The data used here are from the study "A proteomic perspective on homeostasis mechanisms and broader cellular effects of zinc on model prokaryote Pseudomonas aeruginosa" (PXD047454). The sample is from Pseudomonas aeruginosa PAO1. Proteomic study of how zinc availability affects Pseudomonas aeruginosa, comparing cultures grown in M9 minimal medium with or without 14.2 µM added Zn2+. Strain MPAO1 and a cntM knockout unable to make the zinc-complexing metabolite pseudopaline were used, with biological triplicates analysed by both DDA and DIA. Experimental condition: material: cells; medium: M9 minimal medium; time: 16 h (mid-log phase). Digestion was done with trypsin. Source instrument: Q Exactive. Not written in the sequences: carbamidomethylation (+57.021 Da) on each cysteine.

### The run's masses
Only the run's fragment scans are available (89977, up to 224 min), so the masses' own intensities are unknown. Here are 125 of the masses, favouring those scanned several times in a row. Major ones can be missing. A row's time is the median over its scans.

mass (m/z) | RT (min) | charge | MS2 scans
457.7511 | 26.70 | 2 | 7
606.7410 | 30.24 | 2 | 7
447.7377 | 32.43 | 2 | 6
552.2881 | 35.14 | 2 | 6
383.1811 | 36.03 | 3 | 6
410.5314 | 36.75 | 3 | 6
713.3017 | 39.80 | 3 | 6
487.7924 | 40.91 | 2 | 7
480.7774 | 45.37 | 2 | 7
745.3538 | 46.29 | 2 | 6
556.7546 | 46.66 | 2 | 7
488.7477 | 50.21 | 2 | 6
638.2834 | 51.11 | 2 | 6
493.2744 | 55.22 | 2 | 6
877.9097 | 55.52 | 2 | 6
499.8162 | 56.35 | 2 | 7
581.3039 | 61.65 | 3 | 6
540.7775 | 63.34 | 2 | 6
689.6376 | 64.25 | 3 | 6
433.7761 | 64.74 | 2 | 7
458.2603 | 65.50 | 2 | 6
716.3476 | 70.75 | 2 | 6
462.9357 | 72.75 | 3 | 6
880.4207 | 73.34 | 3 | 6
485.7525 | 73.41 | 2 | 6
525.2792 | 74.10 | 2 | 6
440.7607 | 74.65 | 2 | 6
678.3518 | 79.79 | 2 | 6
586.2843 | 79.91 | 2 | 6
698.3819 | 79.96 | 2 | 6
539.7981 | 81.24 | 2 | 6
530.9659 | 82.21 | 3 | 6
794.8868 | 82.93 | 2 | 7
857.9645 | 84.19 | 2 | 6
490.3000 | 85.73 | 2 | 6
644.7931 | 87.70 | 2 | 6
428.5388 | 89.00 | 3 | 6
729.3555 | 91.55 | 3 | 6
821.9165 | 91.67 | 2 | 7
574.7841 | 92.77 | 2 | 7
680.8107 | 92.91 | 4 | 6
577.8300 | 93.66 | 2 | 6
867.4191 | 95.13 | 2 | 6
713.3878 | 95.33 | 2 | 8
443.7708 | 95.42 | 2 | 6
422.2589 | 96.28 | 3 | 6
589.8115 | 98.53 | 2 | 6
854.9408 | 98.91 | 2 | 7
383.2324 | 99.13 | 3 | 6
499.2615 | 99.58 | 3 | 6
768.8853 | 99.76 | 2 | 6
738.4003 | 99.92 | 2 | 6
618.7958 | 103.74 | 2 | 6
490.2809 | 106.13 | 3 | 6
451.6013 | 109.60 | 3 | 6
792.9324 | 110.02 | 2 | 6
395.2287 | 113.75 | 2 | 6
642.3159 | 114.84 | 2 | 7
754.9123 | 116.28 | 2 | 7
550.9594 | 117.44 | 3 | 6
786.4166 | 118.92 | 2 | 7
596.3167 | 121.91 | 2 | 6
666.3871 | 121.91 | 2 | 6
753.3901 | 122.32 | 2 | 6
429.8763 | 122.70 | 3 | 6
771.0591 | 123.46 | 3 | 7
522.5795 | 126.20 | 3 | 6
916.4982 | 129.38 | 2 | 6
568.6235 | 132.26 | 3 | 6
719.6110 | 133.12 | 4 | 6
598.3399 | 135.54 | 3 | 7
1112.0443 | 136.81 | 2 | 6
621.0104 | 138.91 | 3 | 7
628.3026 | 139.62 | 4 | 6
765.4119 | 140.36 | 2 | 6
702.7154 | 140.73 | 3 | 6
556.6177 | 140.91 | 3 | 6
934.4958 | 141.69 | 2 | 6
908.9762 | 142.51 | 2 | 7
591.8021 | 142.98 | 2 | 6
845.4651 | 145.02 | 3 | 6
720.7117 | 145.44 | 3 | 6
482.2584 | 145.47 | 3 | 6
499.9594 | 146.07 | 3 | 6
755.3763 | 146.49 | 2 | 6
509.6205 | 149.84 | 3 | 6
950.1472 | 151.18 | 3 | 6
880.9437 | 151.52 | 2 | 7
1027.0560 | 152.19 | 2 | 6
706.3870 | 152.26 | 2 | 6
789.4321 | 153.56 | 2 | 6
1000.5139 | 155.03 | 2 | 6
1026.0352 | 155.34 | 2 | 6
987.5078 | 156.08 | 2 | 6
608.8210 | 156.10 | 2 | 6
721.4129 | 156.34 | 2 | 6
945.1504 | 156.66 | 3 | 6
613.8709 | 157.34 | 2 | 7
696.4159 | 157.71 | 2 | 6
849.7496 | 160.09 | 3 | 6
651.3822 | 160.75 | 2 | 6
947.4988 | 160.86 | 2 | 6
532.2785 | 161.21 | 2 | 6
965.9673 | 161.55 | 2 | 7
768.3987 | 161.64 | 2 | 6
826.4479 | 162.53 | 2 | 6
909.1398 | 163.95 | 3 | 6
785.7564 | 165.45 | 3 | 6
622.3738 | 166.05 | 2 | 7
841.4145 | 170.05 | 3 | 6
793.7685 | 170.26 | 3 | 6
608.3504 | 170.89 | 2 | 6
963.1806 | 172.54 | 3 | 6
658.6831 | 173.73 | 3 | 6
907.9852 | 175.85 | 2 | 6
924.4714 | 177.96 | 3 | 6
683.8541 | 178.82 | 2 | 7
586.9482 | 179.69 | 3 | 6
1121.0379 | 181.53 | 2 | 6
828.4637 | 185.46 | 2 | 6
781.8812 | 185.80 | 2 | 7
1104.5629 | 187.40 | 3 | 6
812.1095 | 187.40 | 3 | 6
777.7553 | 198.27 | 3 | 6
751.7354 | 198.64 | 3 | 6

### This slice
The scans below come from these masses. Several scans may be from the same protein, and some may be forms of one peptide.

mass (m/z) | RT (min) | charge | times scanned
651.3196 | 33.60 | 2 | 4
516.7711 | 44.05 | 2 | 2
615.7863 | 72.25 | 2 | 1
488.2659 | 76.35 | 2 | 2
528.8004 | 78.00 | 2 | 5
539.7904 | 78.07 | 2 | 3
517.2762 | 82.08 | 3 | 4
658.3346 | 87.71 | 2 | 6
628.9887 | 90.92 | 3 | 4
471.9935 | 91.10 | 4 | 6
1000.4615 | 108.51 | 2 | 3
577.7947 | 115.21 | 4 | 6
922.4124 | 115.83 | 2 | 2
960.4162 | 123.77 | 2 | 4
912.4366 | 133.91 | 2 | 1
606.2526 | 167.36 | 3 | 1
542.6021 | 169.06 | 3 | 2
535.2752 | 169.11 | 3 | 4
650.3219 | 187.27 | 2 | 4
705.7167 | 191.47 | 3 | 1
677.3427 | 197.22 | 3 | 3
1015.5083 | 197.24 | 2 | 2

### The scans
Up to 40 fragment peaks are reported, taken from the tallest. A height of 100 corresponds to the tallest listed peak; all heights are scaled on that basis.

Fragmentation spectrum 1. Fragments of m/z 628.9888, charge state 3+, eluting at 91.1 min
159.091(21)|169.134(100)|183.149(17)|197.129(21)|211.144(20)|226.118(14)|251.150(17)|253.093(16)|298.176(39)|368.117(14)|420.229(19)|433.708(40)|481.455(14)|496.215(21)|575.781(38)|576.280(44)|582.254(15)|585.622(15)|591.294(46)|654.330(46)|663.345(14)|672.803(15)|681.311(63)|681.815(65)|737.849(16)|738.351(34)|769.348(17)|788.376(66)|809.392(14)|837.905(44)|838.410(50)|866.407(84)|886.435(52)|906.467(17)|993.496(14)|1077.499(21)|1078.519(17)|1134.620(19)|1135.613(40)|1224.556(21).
Candidates, best first:
* IPVTLHDDKPDYACLK, 99%
From: Electron transfer flavoprotein-ubiquinone oxidoreductase (PA2953, Q9HZP5)
Interpreted peaks: 169.134 = internal PV-CO, 183.149 = a2, 197.129 = internal PV, 211.144 = b2, 251.150 = internal LH, 253.093 = internal HD, 298.176 = internal PVT, 368.117 = internal HDD, 420.229 = y3, 433.708 = y7^2, 496.215 = internal HDDK, 591.294 = y15^3, 654.330 = y5, 663.345 = internal PVTLHD, 672.803 = y11-NH3^2, 681.311 = y11^2, 681.815 = y11^2 M+1, 737.849 = y12^2, 769.348 = y6, 788.376 = y13^2, 837.905 = y14^2, 838.410 = y14^2 M+1, 866.407 = y7, 886.435 = y15^2, 1224.556 = y10

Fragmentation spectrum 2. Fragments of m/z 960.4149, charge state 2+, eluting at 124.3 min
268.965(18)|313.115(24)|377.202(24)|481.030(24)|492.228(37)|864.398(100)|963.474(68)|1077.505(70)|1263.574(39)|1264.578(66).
Candidates, best first:
* ADGSYYWNVGSEVDTEK, 90%
From: Tol-Pal system protein TolR (tolR, P50599)
Interpreted peaks: 313.115 = b4-H2O, 377.202 = y3, 492.228 = y4, 864.398 = y8, 963.474 = y9, 1077.505 = y10, 1263.574 = y11

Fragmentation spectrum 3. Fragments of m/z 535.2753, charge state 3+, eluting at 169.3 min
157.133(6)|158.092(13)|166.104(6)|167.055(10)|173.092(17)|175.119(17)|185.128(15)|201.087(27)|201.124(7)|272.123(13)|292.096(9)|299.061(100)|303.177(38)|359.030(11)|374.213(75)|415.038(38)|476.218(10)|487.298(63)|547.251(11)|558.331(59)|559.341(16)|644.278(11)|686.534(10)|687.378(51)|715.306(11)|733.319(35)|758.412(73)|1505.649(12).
Candidates, best first:
* SGM(ox)LAADAIAEALAAGR, 99%
From: Electron transfer flavoprotein-ubiquinone oxidoreductase (PA2953, Q9HZP5)
Interpreted peaks: 157.133 = internal LA-CO, 158.092 = y1-NH3, 173.092 = internal AE-CO, 175.119 = y1, 185.128 = internal LA, 201.087 = internal AE, 272.123 = internal AEA, 292.096 = b3, 303.177 = y3, 374.213 = y4, 476.218 = b5, 487.298 = y5, 547.251 = b6, 558.331 = y6, 644.278 = b7-H2O, 687.378 = y7, 715.306 = b8-H2O, 733.319 = b8, 758.412 = y8

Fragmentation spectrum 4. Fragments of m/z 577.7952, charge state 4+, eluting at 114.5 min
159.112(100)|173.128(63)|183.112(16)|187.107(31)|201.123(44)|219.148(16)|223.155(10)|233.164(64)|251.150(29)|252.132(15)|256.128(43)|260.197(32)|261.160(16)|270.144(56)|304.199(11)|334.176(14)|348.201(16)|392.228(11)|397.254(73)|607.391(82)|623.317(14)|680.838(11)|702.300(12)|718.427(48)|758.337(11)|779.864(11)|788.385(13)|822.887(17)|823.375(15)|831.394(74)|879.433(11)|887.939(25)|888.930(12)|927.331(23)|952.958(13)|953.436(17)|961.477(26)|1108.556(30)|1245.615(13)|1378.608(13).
Candidates, best first:
* LSSVFLSNTNHEEDQPIHLK, 90%
From: Electron transfer flavoprotein-ubiquinone oxidoreductase (PA2953, Q9HZP5)
Interpreted peaks: 159.112 = internal SV-CO, 173.128 = a2, 183.112 = b2-H2O, 187.107 = internal SV, 201.123 = b2, 223.155 = internal IH-CO, 233.164 = internal FL-CO, 251.150 = internal IH, 260.197 = y2, 261.160 = internal FL, 270.144 = b3-H2O, 304.199 = y5^2, 334.176 = internal SVF, 348.201 = internal PIH, 397.254 = y3, 607.391 = y5, 623.317 = y10^2, 718.427 = y6-NH3, 822.887 = y14-NH3^2, 831.394 = y14^2, 879.433 = y15-NH3^2, 887.939 = y15^2, 952.958 = y16-NH3^2, 961.477 = y16^2, 1108.556 = y9, 1245.615 = y10

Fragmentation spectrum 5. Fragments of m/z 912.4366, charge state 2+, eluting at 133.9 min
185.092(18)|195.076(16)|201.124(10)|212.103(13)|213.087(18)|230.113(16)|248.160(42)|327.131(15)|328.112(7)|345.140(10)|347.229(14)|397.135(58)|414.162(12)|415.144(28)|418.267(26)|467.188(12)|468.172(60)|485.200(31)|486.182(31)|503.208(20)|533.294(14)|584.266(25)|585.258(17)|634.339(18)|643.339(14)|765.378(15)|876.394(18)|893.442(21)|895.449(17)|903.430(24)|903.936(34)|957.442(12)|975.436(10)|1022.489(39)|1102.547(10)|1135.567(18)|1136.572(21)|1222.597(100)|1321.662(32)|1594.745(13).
Candidates, best first:
* QTDSAVSLEQMTDAVTK, 99%
From: Tol-Pal system protein TolR (tolR, P50599)
Interpreted peaks: 201.124 = internal SL, 212.103 = b2-H2O, 213.087 = b2-NH3, 230.113 = b2, 248.160 = y2, 327.131 = b3-H2O, 328.112 = b3-NH3, 345.140 = b3, 347.229 = y3, 414.162 = b4-H2O, 415.144 = b4-NH3, 418.267 = y4, 485.200 = b5-H2O, 486.182 = b5-NH3, 503.208 = b5, 533.294 = y5, 584.266 = b6-H2O, 585.258 = b6-NH3, 634.339 = y6, 765.378 = y7, 893.442 = y8, 903.430 = prec-H2O^2, 903.936 = prec-NH3^2, 1022.489 = y9, 1135.567 = y10, 1136.572 = y10 M+1, 1222.597 = y11, 1321.662 = y12, 1594.745 = y15

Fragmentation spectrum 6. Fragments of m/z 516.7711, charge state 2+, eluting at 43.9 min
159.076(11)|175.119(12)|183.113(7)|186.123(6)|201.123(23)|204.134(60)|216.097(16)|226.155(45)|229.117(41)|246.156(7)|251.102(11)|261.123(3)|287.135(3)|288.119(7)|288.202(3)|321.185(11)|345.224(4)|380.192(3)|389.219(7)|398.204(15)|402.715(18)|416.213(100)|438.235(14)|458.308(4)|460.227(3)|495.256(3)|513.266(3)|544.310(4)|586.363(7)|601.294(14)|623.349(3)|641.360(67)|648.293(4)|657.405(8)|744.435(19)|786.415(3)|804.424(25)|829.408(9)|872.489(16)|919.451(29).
Candidates, best first:
* IDYPKPDGK, 99%
From: Electron transfer flavoprotein-ubiquinone oxidoreductase (PA2953, Q9HZP5)
Interpreted peaks: 186.123 = y2-H2O, 201.123 = a2, 204.134 = y2, 226.155 = internal PK, 229.117 = b2, 261.123 = internal YP, 321.185 = y6^2, 389.219 = internal YPK, 398.204 = y4-H2O, 402.715 = y7^2, 416.213 = y4, 438.235 = internal PKPD, 460.227 = y8^2, 495.256 = internal PKPDG, 544.310 = y5, 623.349 = y6-H2O, 641.360 = y6, 786.415 = y7-H2O, 804.424 = y7, 829.408 = b7, 919.451 = y8
Probably mixed in: SAGASAQLVAR, 2+, precursor 515.79. Ions: 159.076 = b2, 175.119 = y1, 216.097 = b3, 246.156 = y2, 287.135 = b4, 345.224 = y3, 458.308 = y4, 586.363 = y5, 657.405 = y6, 744.435 = y7, 872.489 = y9

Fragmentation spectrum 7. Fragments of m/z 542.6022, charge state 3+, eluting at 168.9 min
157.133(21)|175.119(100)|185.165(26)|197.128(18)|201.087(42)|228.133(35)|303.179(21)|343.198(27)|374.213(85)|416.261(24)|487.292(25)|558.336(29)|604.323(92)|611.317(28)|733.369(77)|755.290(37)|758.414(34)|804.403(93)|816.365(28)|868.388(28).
Relative to scan 3, this peptide measures about 21.98 Da heavier. Shared peaks include that scan's y1, y3, y4, y5, y6 and y8. Moved by the same mass: that scan's b8 to 755.290.
Candidates, best first:
* SGM(ox)LAADAIAEALAAGR and a sodium ion in place of a proton (+21.982 Da), position not fixed by the fragments, 90%
From: Electron transfer flavoprotein-ubiquinone oxidoreductase (PA2953, Q9HZP5)
Interpreted peaks: 175.119 = y1, 201.087 = internal AE, 303.179 = y3, 374.213 = y4, 487.292 = y5, 558.336 = y6, 611.317 = y13^2, 755.290 = b8, 758.414 = y8, 868.388 = b9

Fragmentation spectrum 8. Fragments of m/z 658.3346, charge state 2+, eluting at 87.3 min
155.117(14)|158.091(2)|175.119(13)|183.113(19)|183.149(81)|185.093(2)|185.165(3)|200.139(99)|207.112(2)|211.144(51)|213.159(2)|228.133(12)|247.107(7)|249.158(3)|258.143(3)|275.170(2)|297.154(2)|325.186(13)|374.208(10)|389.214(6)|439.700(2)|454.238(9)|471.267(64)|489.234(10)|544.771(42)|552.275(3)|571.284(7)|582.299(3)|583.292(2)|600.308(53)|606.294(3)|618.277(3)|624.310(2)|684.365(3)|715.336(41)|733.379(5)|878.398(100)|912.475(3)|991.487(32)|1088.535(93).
Candidates, best first:
* NLPLYDEPAQR, 99%
From: Electron transfer flavoprotein-ubiquinone oxidoreductase (PA2953, Q9HZP5)
Interpreted peaks: 158.091 = y1-NH3, 175.119 = y1, 183.149 = internal LP-CO, 200.139 = a2, 211.144 = internal LP, 228.133 = b2, 297.154 = internal PAQ, 325.186 = b3, 374.208 = internal PLY, 439.700 = y7^2, 454.238 = y4-NH3, 471.267 = y4, 489.234 = internal PLYD, 544.771 = y9^2, 582.299 = y5-H2O, 600.308 = y5, 618.277 = internal PLYDE, 715.336 = y6, 878.398 = y7, 991.487 = y8, 1088.535 = y9

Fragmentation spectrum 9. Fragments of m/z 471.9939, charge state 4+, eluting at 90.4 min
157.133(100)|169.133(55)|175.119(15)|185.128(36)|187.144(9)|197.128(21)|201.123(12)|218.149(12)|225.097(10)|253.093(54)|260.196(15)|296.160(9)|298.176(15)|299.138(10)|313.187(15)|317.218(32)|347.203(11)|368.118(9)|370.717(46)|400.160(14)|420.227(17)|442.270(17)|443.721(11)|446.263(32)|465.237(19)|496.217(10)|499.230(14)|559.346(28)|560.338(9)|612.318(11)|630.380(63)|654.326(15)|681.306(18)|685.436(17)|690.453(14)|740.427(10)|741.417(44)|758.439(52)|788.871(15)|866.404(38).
The same neutral mass as scan 1, at another charge. The peaks in common include scan 1's y3, y5, y7 and y11^2.
Candidates, best first:
* IPVTLHDDKPDYACLK, 90%
From: Electron transfer flavoprotein-ubiquinone oxidoreductase (PA2953, Q9HZP5)
Interpreted peaks: 260.196 = y2, 420.227 = y3, 443.721 = y15^4, 654.326 = y5, 681.306 = y11^2, 866.404 = y7
Probably mixed in: ALQAIEGLK, 2+, precursor 471.78. Ions: 185.128 = b2, 313.187 = b3, 317.218 = y3, 446.263 = y4, 559.346 = y5, 630.380 = y6, 758.439 = y7

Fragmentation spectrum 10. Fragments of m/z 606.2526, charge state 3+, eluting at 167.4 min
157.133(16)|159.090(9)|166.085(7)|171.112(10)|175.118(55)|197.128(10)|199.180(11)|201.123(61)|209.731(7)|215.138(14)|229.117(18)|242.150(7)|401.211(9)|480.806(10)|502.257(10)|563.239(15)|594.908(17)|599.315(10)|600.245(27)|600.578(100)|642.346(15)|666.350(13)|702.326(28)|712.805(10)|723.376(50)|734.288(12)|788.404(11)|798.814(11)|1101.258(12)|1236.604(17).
Candidates, best first: unassigned

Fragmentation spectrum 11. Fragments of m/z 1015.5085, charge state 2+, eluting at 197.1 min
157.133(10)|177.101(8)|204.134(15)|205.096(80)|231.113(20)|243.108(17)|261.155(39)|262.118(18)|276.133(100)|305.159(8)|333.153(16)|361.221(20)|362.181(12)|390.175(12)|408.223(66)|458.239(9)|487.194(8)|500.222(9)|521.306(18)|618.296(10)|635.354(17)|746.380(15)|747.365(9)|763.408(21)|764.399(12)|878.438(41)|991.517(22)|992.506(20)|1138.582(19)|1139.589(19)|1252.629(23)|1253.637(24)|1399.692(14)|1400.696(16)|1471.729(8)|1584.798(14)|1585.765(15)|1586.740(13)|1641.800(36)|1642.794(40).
Candidates, best first:
* FGAIGGGAFNFIDQNIFGGK, 99%
From: Electron transfer flavoprotein-ubiquinone oxidoreductase (PA2953, Q9HZP5)
Interpreted peaks: 177.101 = a2, 204.134 = y2, 205.096 = b2, 243.108 = internal QN, 261.155 = y3, 262.118 = internal FN, 276.133 = b3, 333.153 = internal AFN, 390.175 = internal GAFN, 408.223 = y4, 521.306 = y5, 635.354 = y6, 746.380 = y7-NH3, 763.408 = y7, 878.438 = y8, 991.517 = y9, 1138.582 = y10, 1139.589 = y10 M+1, 1252.629 = y11, 1253.637 = y11 M+1, 1399.692 = y12, 1400.696 = y12 M+1, 1641.800 = y16, 1642.794 = y16 M+1

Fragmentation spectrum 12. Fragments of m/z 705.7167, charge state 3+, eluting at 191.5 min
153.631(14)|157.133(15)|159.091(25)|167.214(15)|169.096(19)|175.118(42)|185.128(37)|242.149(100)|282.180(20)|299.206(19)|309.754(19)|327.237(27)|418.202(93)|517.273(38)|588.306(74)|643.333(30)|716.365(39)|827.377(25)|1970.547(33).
Candidates, best first:
* ALGIPALQAAFFAQQAVGGER, 90%
From: Lipopolysaccharide kinase (PA5007, Q9HUF8)
Interpreted peaks: 157.133 = a2, 169.096 = internal PA, 175.118 = y1, 185.128 = b2, 242.149 = b3, 282.180 = internal IPA, 418.202 = y4, 517.273 = y5, 588.306 = y6, 716.365 = y7

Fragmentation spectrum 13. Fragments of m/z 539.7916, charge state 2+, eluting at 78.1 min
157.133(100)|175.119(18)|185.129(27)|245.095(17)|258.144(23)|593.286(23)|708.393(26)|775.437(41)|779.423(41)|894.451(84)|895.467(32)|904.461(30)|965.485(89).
Candidates, best first:
* LADASIPIEK, carrying a sodium ion in place of a proton (+21.982 Da) at an undetermined site, 40%
From: Electron transfer flavoprotein-ubiquinone oxidoreductase (PA2953, Q9HZP5), if the peptide is right
Interpreted peaks: 157.133 = a2, 185.129 = b2, 708.393 = y6, 779.423 = y7, 894.451 = y8, 965.485 = y9

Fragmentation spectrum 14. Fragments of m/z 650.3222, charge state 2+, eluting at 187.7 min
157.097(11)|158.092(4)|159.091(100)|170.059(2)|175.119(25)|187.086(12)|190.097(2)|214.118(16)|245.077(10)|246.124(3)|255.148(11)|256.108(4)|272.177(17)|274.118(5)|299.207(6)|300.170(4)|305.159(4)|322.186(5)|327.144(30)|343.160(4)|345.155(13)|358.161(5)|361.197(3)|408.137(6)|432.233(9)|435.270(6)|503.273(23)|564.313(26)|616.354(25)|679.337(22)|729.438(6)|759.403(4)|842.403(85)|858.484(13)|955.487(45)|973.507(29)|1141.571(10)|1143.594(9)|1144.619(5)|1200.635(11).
Candidates, best first:
* ASWLYDELFR, 99%
From: Electron transfer flavoprotein-ubiquinone oxidoreductase (PA2953, Q9HZP5)
Interpreted peaks: 158.092 = y1-NH3, 159.091 = imm W, 175.119 = y1, 245.077 = internal DE, 246.124 = internal SW-CO, 256.108 = internal SW-H2O, 272.177 = internal WL-CO, 274.118 = internal SW, 300.170 = internal WL, 305.159 = y2-NH3, 322.186 = y2, 327.144 = b3-H2O, 345.155 = b3, 358.161 = internal DEL, 408.137 = internal YDE, 435.270 = y3, 564.313 = y4, 679.337 = y5, 842.403 = y6, 955.487 = y7, 1141.571 = y8
Probably mixed in: VGGLDELIAAWR, 2+, precursor 650.36. Ions: 157.097 = b2, 214.118 = b3, 361.197 = y2, 432.233 = y3, 503.273 = y4, 616.354 = y5, 729.438 = y6, 858.484 = y7, 973.507 = y8, 1200.635 = y11

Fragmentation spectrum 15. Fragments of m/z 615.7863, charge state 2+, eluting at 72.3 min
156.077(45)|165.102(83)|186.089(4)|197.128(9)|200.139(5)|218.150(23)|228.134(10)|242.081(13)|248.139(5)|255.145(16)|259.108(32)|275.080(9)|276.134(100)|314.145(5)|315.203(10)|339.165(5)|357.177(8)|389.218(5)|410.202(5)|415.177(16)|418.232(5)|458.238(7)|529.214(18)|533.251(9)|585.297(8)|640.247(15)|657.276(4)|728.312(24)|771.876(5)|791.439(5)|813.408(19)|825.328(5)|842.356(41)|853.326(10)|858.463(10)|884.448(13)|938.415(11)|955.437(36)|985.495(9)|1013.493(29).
Candidates, best first:
* FQINAQNCVH, 99%
From: Electron transfer flavoprotein-ubiquinone oxidoreductase (PA2953, Q9HZP5)
Interpreted peaks: 156.077 = y1, 200.139 = internal IN-CO, 228.134 = internal IN, 248.139 = a2, 255.145 = y2, 259.108 = b2-NH3, 275.080 = internal NC, 276.134 = b2, 314.145 = internal NAQ, 389.218 = b3, 415.177 = y3, 529.214 = y4, 640.247 = y5-NH3, 657.276 = y5, 728.312 = y6, 825.328 = y7-NH3, 842.356 = y7, 938.415 = y8-NH3, 955.437 = y8

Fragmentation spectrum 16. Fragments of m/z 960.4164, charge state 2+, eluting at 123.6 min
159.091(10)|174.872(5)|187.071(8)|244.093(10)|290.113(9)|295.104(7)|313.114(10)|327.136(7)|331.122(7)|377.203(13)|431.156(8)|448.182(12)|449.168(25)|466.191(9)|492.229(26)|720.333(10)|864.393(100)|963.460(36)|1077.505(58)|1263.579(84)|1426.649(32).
The same precursor as scan 2. Recurring here: scan 2's y3, y4, y8, y9, y10 and y11.
Candidates, best first:
* ADGSYYWNVGSEVDTEK, 99%
From: Tol-Pal system protein TolR (tolR, P50599)
Interpreted peaks: 159.091 = imm W, 187.071 = b2, 244.093 = b3, 313.114 = b4-H2O, 327.136 = internal YY, 331.122 = b4, 377.203 = y3, 492.229 = y4, 720.333 = y6, 864.393 = y8, 963.460 = y9, 1077.505 = y10, 1263.579 = y11, 1426.649 = y12

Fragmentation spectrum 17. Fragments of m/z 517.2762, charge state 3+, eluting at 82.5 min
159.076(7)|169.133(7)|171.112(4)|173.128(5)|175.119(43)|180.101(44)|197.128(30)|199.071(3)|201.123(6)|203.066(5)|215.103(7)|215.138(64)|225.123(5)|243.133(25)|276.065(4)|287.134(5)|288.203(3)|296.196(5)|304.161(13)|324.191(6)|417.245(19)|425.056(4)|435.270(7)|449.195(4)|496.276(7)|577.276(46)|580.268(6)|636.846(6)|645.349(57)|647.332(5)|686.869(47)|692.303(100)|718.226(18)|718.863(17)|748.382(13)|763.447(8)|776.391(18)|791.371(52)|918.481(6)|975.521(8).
Candidates, best first:
* IM(ox)SARPDTQVFIR, 99%
From: Tol-Pal system protein TolR (tolR, P50599)
Interpreted peaks: 175.119 = y1, 197.128 = b2-CH4SO, 288.203 = y2, 435.270 = y3, 645.349 = y11^2, 686.869 = y12-CH4SO^2, 718.863 = y12^2, 763.447 = y6, 975.521 = y8
Probably mixed in: ELVDCLER, 2+, precursor 517.25. Ions: 243.133 = b2, 304.161 = y2, 417.245 = y3, 577.276 = y4, 692.303 = y5, 791.371 = y6

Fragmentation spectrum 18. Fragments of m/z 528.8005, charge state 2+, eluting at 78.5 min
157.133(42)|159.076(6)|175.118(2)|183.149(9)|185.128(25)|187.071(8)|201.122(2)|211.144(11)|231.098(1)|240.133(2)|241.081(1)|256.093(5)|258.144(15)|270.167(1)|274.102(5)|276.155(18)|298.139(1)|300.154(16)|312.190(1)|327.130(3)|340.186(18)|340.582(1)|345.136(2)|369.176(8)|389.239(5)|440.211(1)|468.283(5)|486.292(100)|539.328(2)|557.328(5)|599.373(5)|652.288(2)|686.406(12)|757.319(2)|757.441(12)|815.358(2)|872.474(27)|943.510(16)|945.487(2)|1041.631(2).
Candidates, best first:
* LADASIPIEK, 99%
From: Electron transfer flavoprotein-ubiquinone oxidoreductase (PA2953, Q9HZP5)
Interpreted peaks: 157.133 = a2, 159.076 = internal AS, 183.149 = internal IP-CO, 185.128 = b2, 187.071 = internal AD, 201.122 = internal SI, 211.144 = internal IP, 256.093 = internal DAS-H2O, 258.144 = y2-H2O, 274.102 = internal DAS, 276.155 = y2, 300.154 = b3, 340.186 = internal PIE, 389.239 = y3, 440.211 = b5-H2O, 468.283 = y4-H2O, 486.292 = y4, 599.373 = y5, 686.406 = y6, 757.441 = y7, 872.474 = y8, 943.510 = y9

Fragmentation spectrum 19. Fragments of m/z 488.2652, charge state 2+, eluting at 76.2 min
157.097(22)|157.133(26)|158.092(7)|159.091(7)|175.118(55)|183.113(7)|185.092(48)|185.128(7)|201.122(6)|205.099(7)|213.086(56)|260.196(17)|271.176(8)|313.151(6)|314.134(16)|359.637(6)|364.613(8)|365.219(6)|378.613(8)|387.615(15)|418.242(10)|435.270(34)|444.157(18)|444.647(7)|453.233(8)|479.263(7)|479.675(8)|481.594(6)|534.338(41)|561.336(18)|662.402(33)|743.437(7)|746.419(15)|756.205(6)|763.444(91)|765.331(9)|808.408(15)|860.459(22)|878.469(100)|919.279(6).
Compared with scan 17, the neutral mass is about 574.29 Da lighter. Shared peaks include scan 17's y1, y3 and y6.
Candidates, best first:
* PDTQVFIR, 99%
From: Tol-Pal system protein TolR (tolR, P50599)
Interpreted peaks: 158.092 = y1-NH3, 175.118 = y1, 185.092 = a2, 213.086 = b2, 271.176 = y2-NH3, 314.134 = b3, 418.242 = y3-NH3, 435.270 = y3, 479.263 = prec-H2O^2, 534.338 = y4, 662.402 = y5, 746.419 = y6-NH3, 763.444 = y6, 860.459 = y7-H2O, 878.469 = y7

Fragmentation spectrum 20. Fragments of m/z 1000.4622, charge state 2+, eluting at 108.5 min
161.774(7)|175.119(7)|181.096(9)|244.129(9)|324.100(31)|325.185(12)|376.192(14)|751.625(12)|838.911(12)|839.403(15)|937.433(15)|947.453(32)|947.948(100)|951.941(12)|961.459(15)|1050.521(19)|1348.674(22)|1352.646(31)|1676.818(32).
Candidates, best first:
* YCPAGVYEVVANDDGSKR, 60%
From: Electron transfer flavoprotein-ubiquinone oxidoreductase (PA2953, Q9HZP5), if the peptide is right
Interpreted peaks: 175.119 = y1, 324.100 = b2, 325.185 = internal PAGV, 838.911 = y16^2, 961.459 = y9, 1352.646 = y12, 1676.818 = y16

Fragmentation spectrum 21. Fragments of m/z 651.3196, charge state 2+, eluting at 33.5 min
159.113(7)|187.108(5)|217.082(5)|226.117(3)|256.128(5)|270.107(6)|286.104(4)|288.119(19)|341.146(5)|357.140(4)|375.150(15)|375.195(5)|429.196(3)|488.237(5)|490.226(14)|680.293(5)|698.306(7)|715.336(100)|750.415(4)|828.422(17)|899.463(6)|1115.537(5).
Candidates, best first:
* VSSEALPQDNNK, 99%
From: Tol-Pal system protein TolR (tolR, P50599)
Interpreted peaks: 159.113 = a2, 187.108 = b2, 217.082 = internal SE, 226.117 = internal PQ, 256.128 = b3-H2O, 270.107 = internal SEA-H2O, 288.119 = internal SEA, 341.146 = internal PQD, 375.150 = internal SSEA, 375.195 = y3, 490.226 = y4, 698.306 = y6-NH3, 715.336 = y6, 828.422 = y7, 899.463 = y8, 1115.537 = y10

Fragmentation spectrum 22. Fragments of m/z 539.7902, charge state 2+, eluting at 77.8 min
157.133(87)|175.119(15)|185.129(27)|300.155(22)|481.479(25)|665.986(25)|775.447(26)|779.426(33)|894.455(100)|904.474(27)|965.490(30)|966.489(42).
Candidates, best first:
* LADASIPIEK, carrying a sodium ion in place of a proton (+21.982 Da) at an undetermined site, 40%
From: Electron transfer flavoprotein-ubiquinone oxidoreductase (PA2953, Q9HZP5), if the peptide is right
Interpreted peaks: 157.133 = a2, 185.129 = b2, 300.155 = b3, 779.426 = y7, 894.455 = y8, 965.490 = y9

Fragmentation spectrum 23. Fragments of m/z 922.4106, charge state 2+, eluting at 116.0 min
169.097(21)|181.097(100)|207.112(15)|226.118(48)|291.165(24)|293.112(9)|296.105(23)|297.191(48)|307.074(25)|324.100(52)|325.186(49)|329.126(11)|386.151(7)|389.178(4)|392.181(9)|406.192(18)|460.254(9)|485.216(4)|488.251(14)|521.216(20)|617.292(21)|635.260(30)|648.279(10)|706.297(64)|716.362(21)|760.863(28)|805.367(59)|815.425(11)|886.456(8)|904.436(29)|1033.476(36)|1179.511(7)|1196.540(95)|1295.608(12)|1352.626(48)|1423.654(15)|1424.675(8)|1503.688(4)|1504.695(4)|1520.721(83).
Candidates, best first:
* YCPAGVYEVVANDDGSK, 99%
From: Electron transfer flavoprotein-ubiquinone oxidoreductase (PA2953, Q9HZP5)
Interpreted peaks: 169.097 = internal PA, 226.118 = internal PAG, 291.165 = y3, 293.112 = internal YE, 296.105 = a2, 324.100 = b2, 325.186 = internal PAGV, 329.126 = internal CPA, 386.151 = internal CPAG, 392.181 = internal VYE, 406.192 = y4, 488.251 = internal PAGVY, 521.216 = y5, 617.292 = internal PAGVYE, 635.260 = y6, 648.279 = b6, 706.297 = y7, 760.863 = y15^2, 805.367 = y8, 904.436 = y9, 1033.476 = y10, 1179.511 = y11-NH3, 1196.540 = y11, 1295.608 = y12, 1352.626 = y13, 1423.654 = y14, 1503.688 = y15-NH3, 1504.695 = y15-NH3 M+1, 1520.721 = y15

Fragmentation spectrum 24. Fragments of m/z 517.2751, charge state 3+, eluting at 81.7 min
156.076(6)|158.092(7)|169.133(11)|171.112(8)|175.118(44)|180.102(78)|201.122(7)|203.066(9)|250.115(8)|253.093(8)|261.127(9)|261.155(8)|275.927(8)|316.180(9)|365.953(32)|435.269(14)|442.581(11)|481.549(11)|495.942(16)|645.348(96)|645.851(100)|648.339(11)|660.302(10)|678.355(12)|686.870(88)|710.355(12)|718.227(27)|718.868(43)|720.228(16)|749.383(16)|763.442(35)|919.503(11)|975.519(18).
Same precursor as scan 17. Recurring here: that scan's y1, y3, y6, y8, y11^2 and y12^2.
Candidates, best first:
* IM(ox)SARPDTQVFIR, 99%
From: Tol-Pal system protein TolR (tolR, P50599)
Interpreted peaks: 158.092 = y1-NH3, 175.118 = y1, 261.127 = b2, 435.269 = y3, 495.942 = prec-CH4SO^3, 645.348 = y11^2, 645.851 = y11^2 M+1, 686.870 = y12-CH4SO^2, 710.355 = y12-NH3^2, 718.868 = y12^2, 763.442 = y6, 975.519 = y8

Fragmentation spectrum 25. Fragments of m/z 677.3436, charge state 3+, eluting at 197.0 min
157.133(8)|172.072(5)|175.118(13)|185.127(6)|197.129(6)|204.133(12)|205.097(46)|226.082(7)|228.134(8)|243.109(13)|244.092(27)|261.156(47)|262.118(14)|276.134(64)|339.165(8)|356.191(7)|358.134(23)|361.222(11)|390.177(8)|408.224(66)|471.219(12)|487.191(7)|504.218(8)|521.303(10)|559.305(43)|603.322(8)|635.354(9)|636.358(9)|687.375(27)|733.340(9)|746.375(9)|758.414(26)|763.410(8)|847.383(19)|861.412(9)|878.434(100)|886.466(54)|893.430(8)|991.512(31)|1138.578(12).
Same neutral mass as scan 11, at another charge and at about the same time. The peaks in common include scan 11's y3, y4, y5, y6, y7, y8, y9 and y10.
Candidates, best first:
* FGAIGGGAFNFIDQNIFGGK, 99%
From: Electron transfer flavoprotein-ubiquinone oxidoreductase (PA2953, Q9HZP5)
Interpreted peaks: 157.133 = internal AI-CO, 172.072 = internal GGG, 185.127 = internal AI, 204.133 = y2, 205.097 = b2, 228.134 = internal NI, 243.109 = internal QN, 244.092 = internal DQ, 261.156 = y3, 262.118 = internal FN, 276.134 = b3, 356.191 = internal QNI, 358.134 = internal DQN, 390.177 = internal GAFN, 408.224 = y4, 471.219 = internal IDQN, 521.303 = y5, 635.354 = y6, 746.375 = y7-NH3, 763.410 = y7, 861.412 = y8-NH3, 878.434 = y8, 991.512 = y9, 1138.578 = y10

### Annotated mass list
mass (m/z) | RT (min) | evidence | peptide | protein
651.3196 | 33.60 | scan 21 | VSSEALPQDNNK | tolR
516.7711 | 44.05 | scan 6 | IDYPKPDGK | PA2953
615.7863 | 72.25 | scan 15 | FQINAQNCVH | PA2953
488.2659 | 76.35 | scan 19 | PDTQVFIR | tolR
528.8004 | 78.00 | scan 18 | LADASIPIEK | PA2953
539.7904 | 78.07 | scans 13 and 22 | LADASIPIEK plus a sodium ion in place of a proton (+21.982 Da), site not determined (only a guess) | PA2953, if the peptide is right
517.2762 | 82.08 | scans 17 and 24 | IM(ox)SARPDTQVFIR | tolR
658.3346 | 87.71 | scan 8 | NLPLYDEPAQR | PA2953
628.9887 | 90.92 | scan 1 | IPVTLHDDKPDYACLK | PA2953
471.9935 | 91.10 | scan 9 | IPVTLHDDKPDYACLK | PA2953
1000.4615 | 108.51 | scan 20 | YCPAGVYEVVANDDGSKR (uncertain) | PA2953, if the peptide is right
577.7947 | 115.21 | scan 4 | LSSVFLSNTNHEEDQPIHLK | PA2953
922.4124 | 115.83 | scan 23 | YCPAGVYEVVANDDGSK | PA2953
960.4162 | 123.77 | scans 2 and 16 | ADGSYYWNVGSEVDTEK | tolR
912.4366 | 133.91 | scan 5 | QTDSAVSLEQMTDAVTK | tolR
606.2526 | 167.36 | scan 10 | unknown | -
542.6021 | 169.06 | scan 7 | SGM(ox)LAADAIAEALAAGR + a sodium ion in place of a proton (+21.982 Da) (site open) | PA2953
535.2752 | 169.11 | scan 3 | SGM(ox)LAADAIAEALAAGR | PA2953
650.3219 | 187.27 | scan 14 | ASWLYDELFR | PA2953
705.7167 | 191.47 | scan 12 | ALGIPALQAAFFAQQAVGGER | Lipopolysaccharide kinase (Q9HUF8)
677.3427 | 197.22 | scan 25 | FGAIGGGAFNFIDQNIFGGK | PA2953
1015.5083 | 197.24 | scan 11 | FGAIGGGAFNFIDQNIFGGK | PA2953

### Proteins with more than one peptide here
- Scans 1, 3, 4, 6, 7, 8, 9, 11, 14, 15, 18, 23 and 25: 10 peptides of Electron transfer flavoprotein-ubiquinone oxidoreductase (PA2953, Q9HZP5). These scans cover residues 346-362, 377-386, 397-432, 440-448, 454-511 and 513-522 of its 551 residues. Scans 13, 20 and 22 may belong here too.
- Scans 2, 5, 16, 17, 19, 21 and 24: 5 peptides of Tol-Pal system protein TolR (tolR, P50599). These scans cover residues 48-59 and 68-114 of its 146 residues.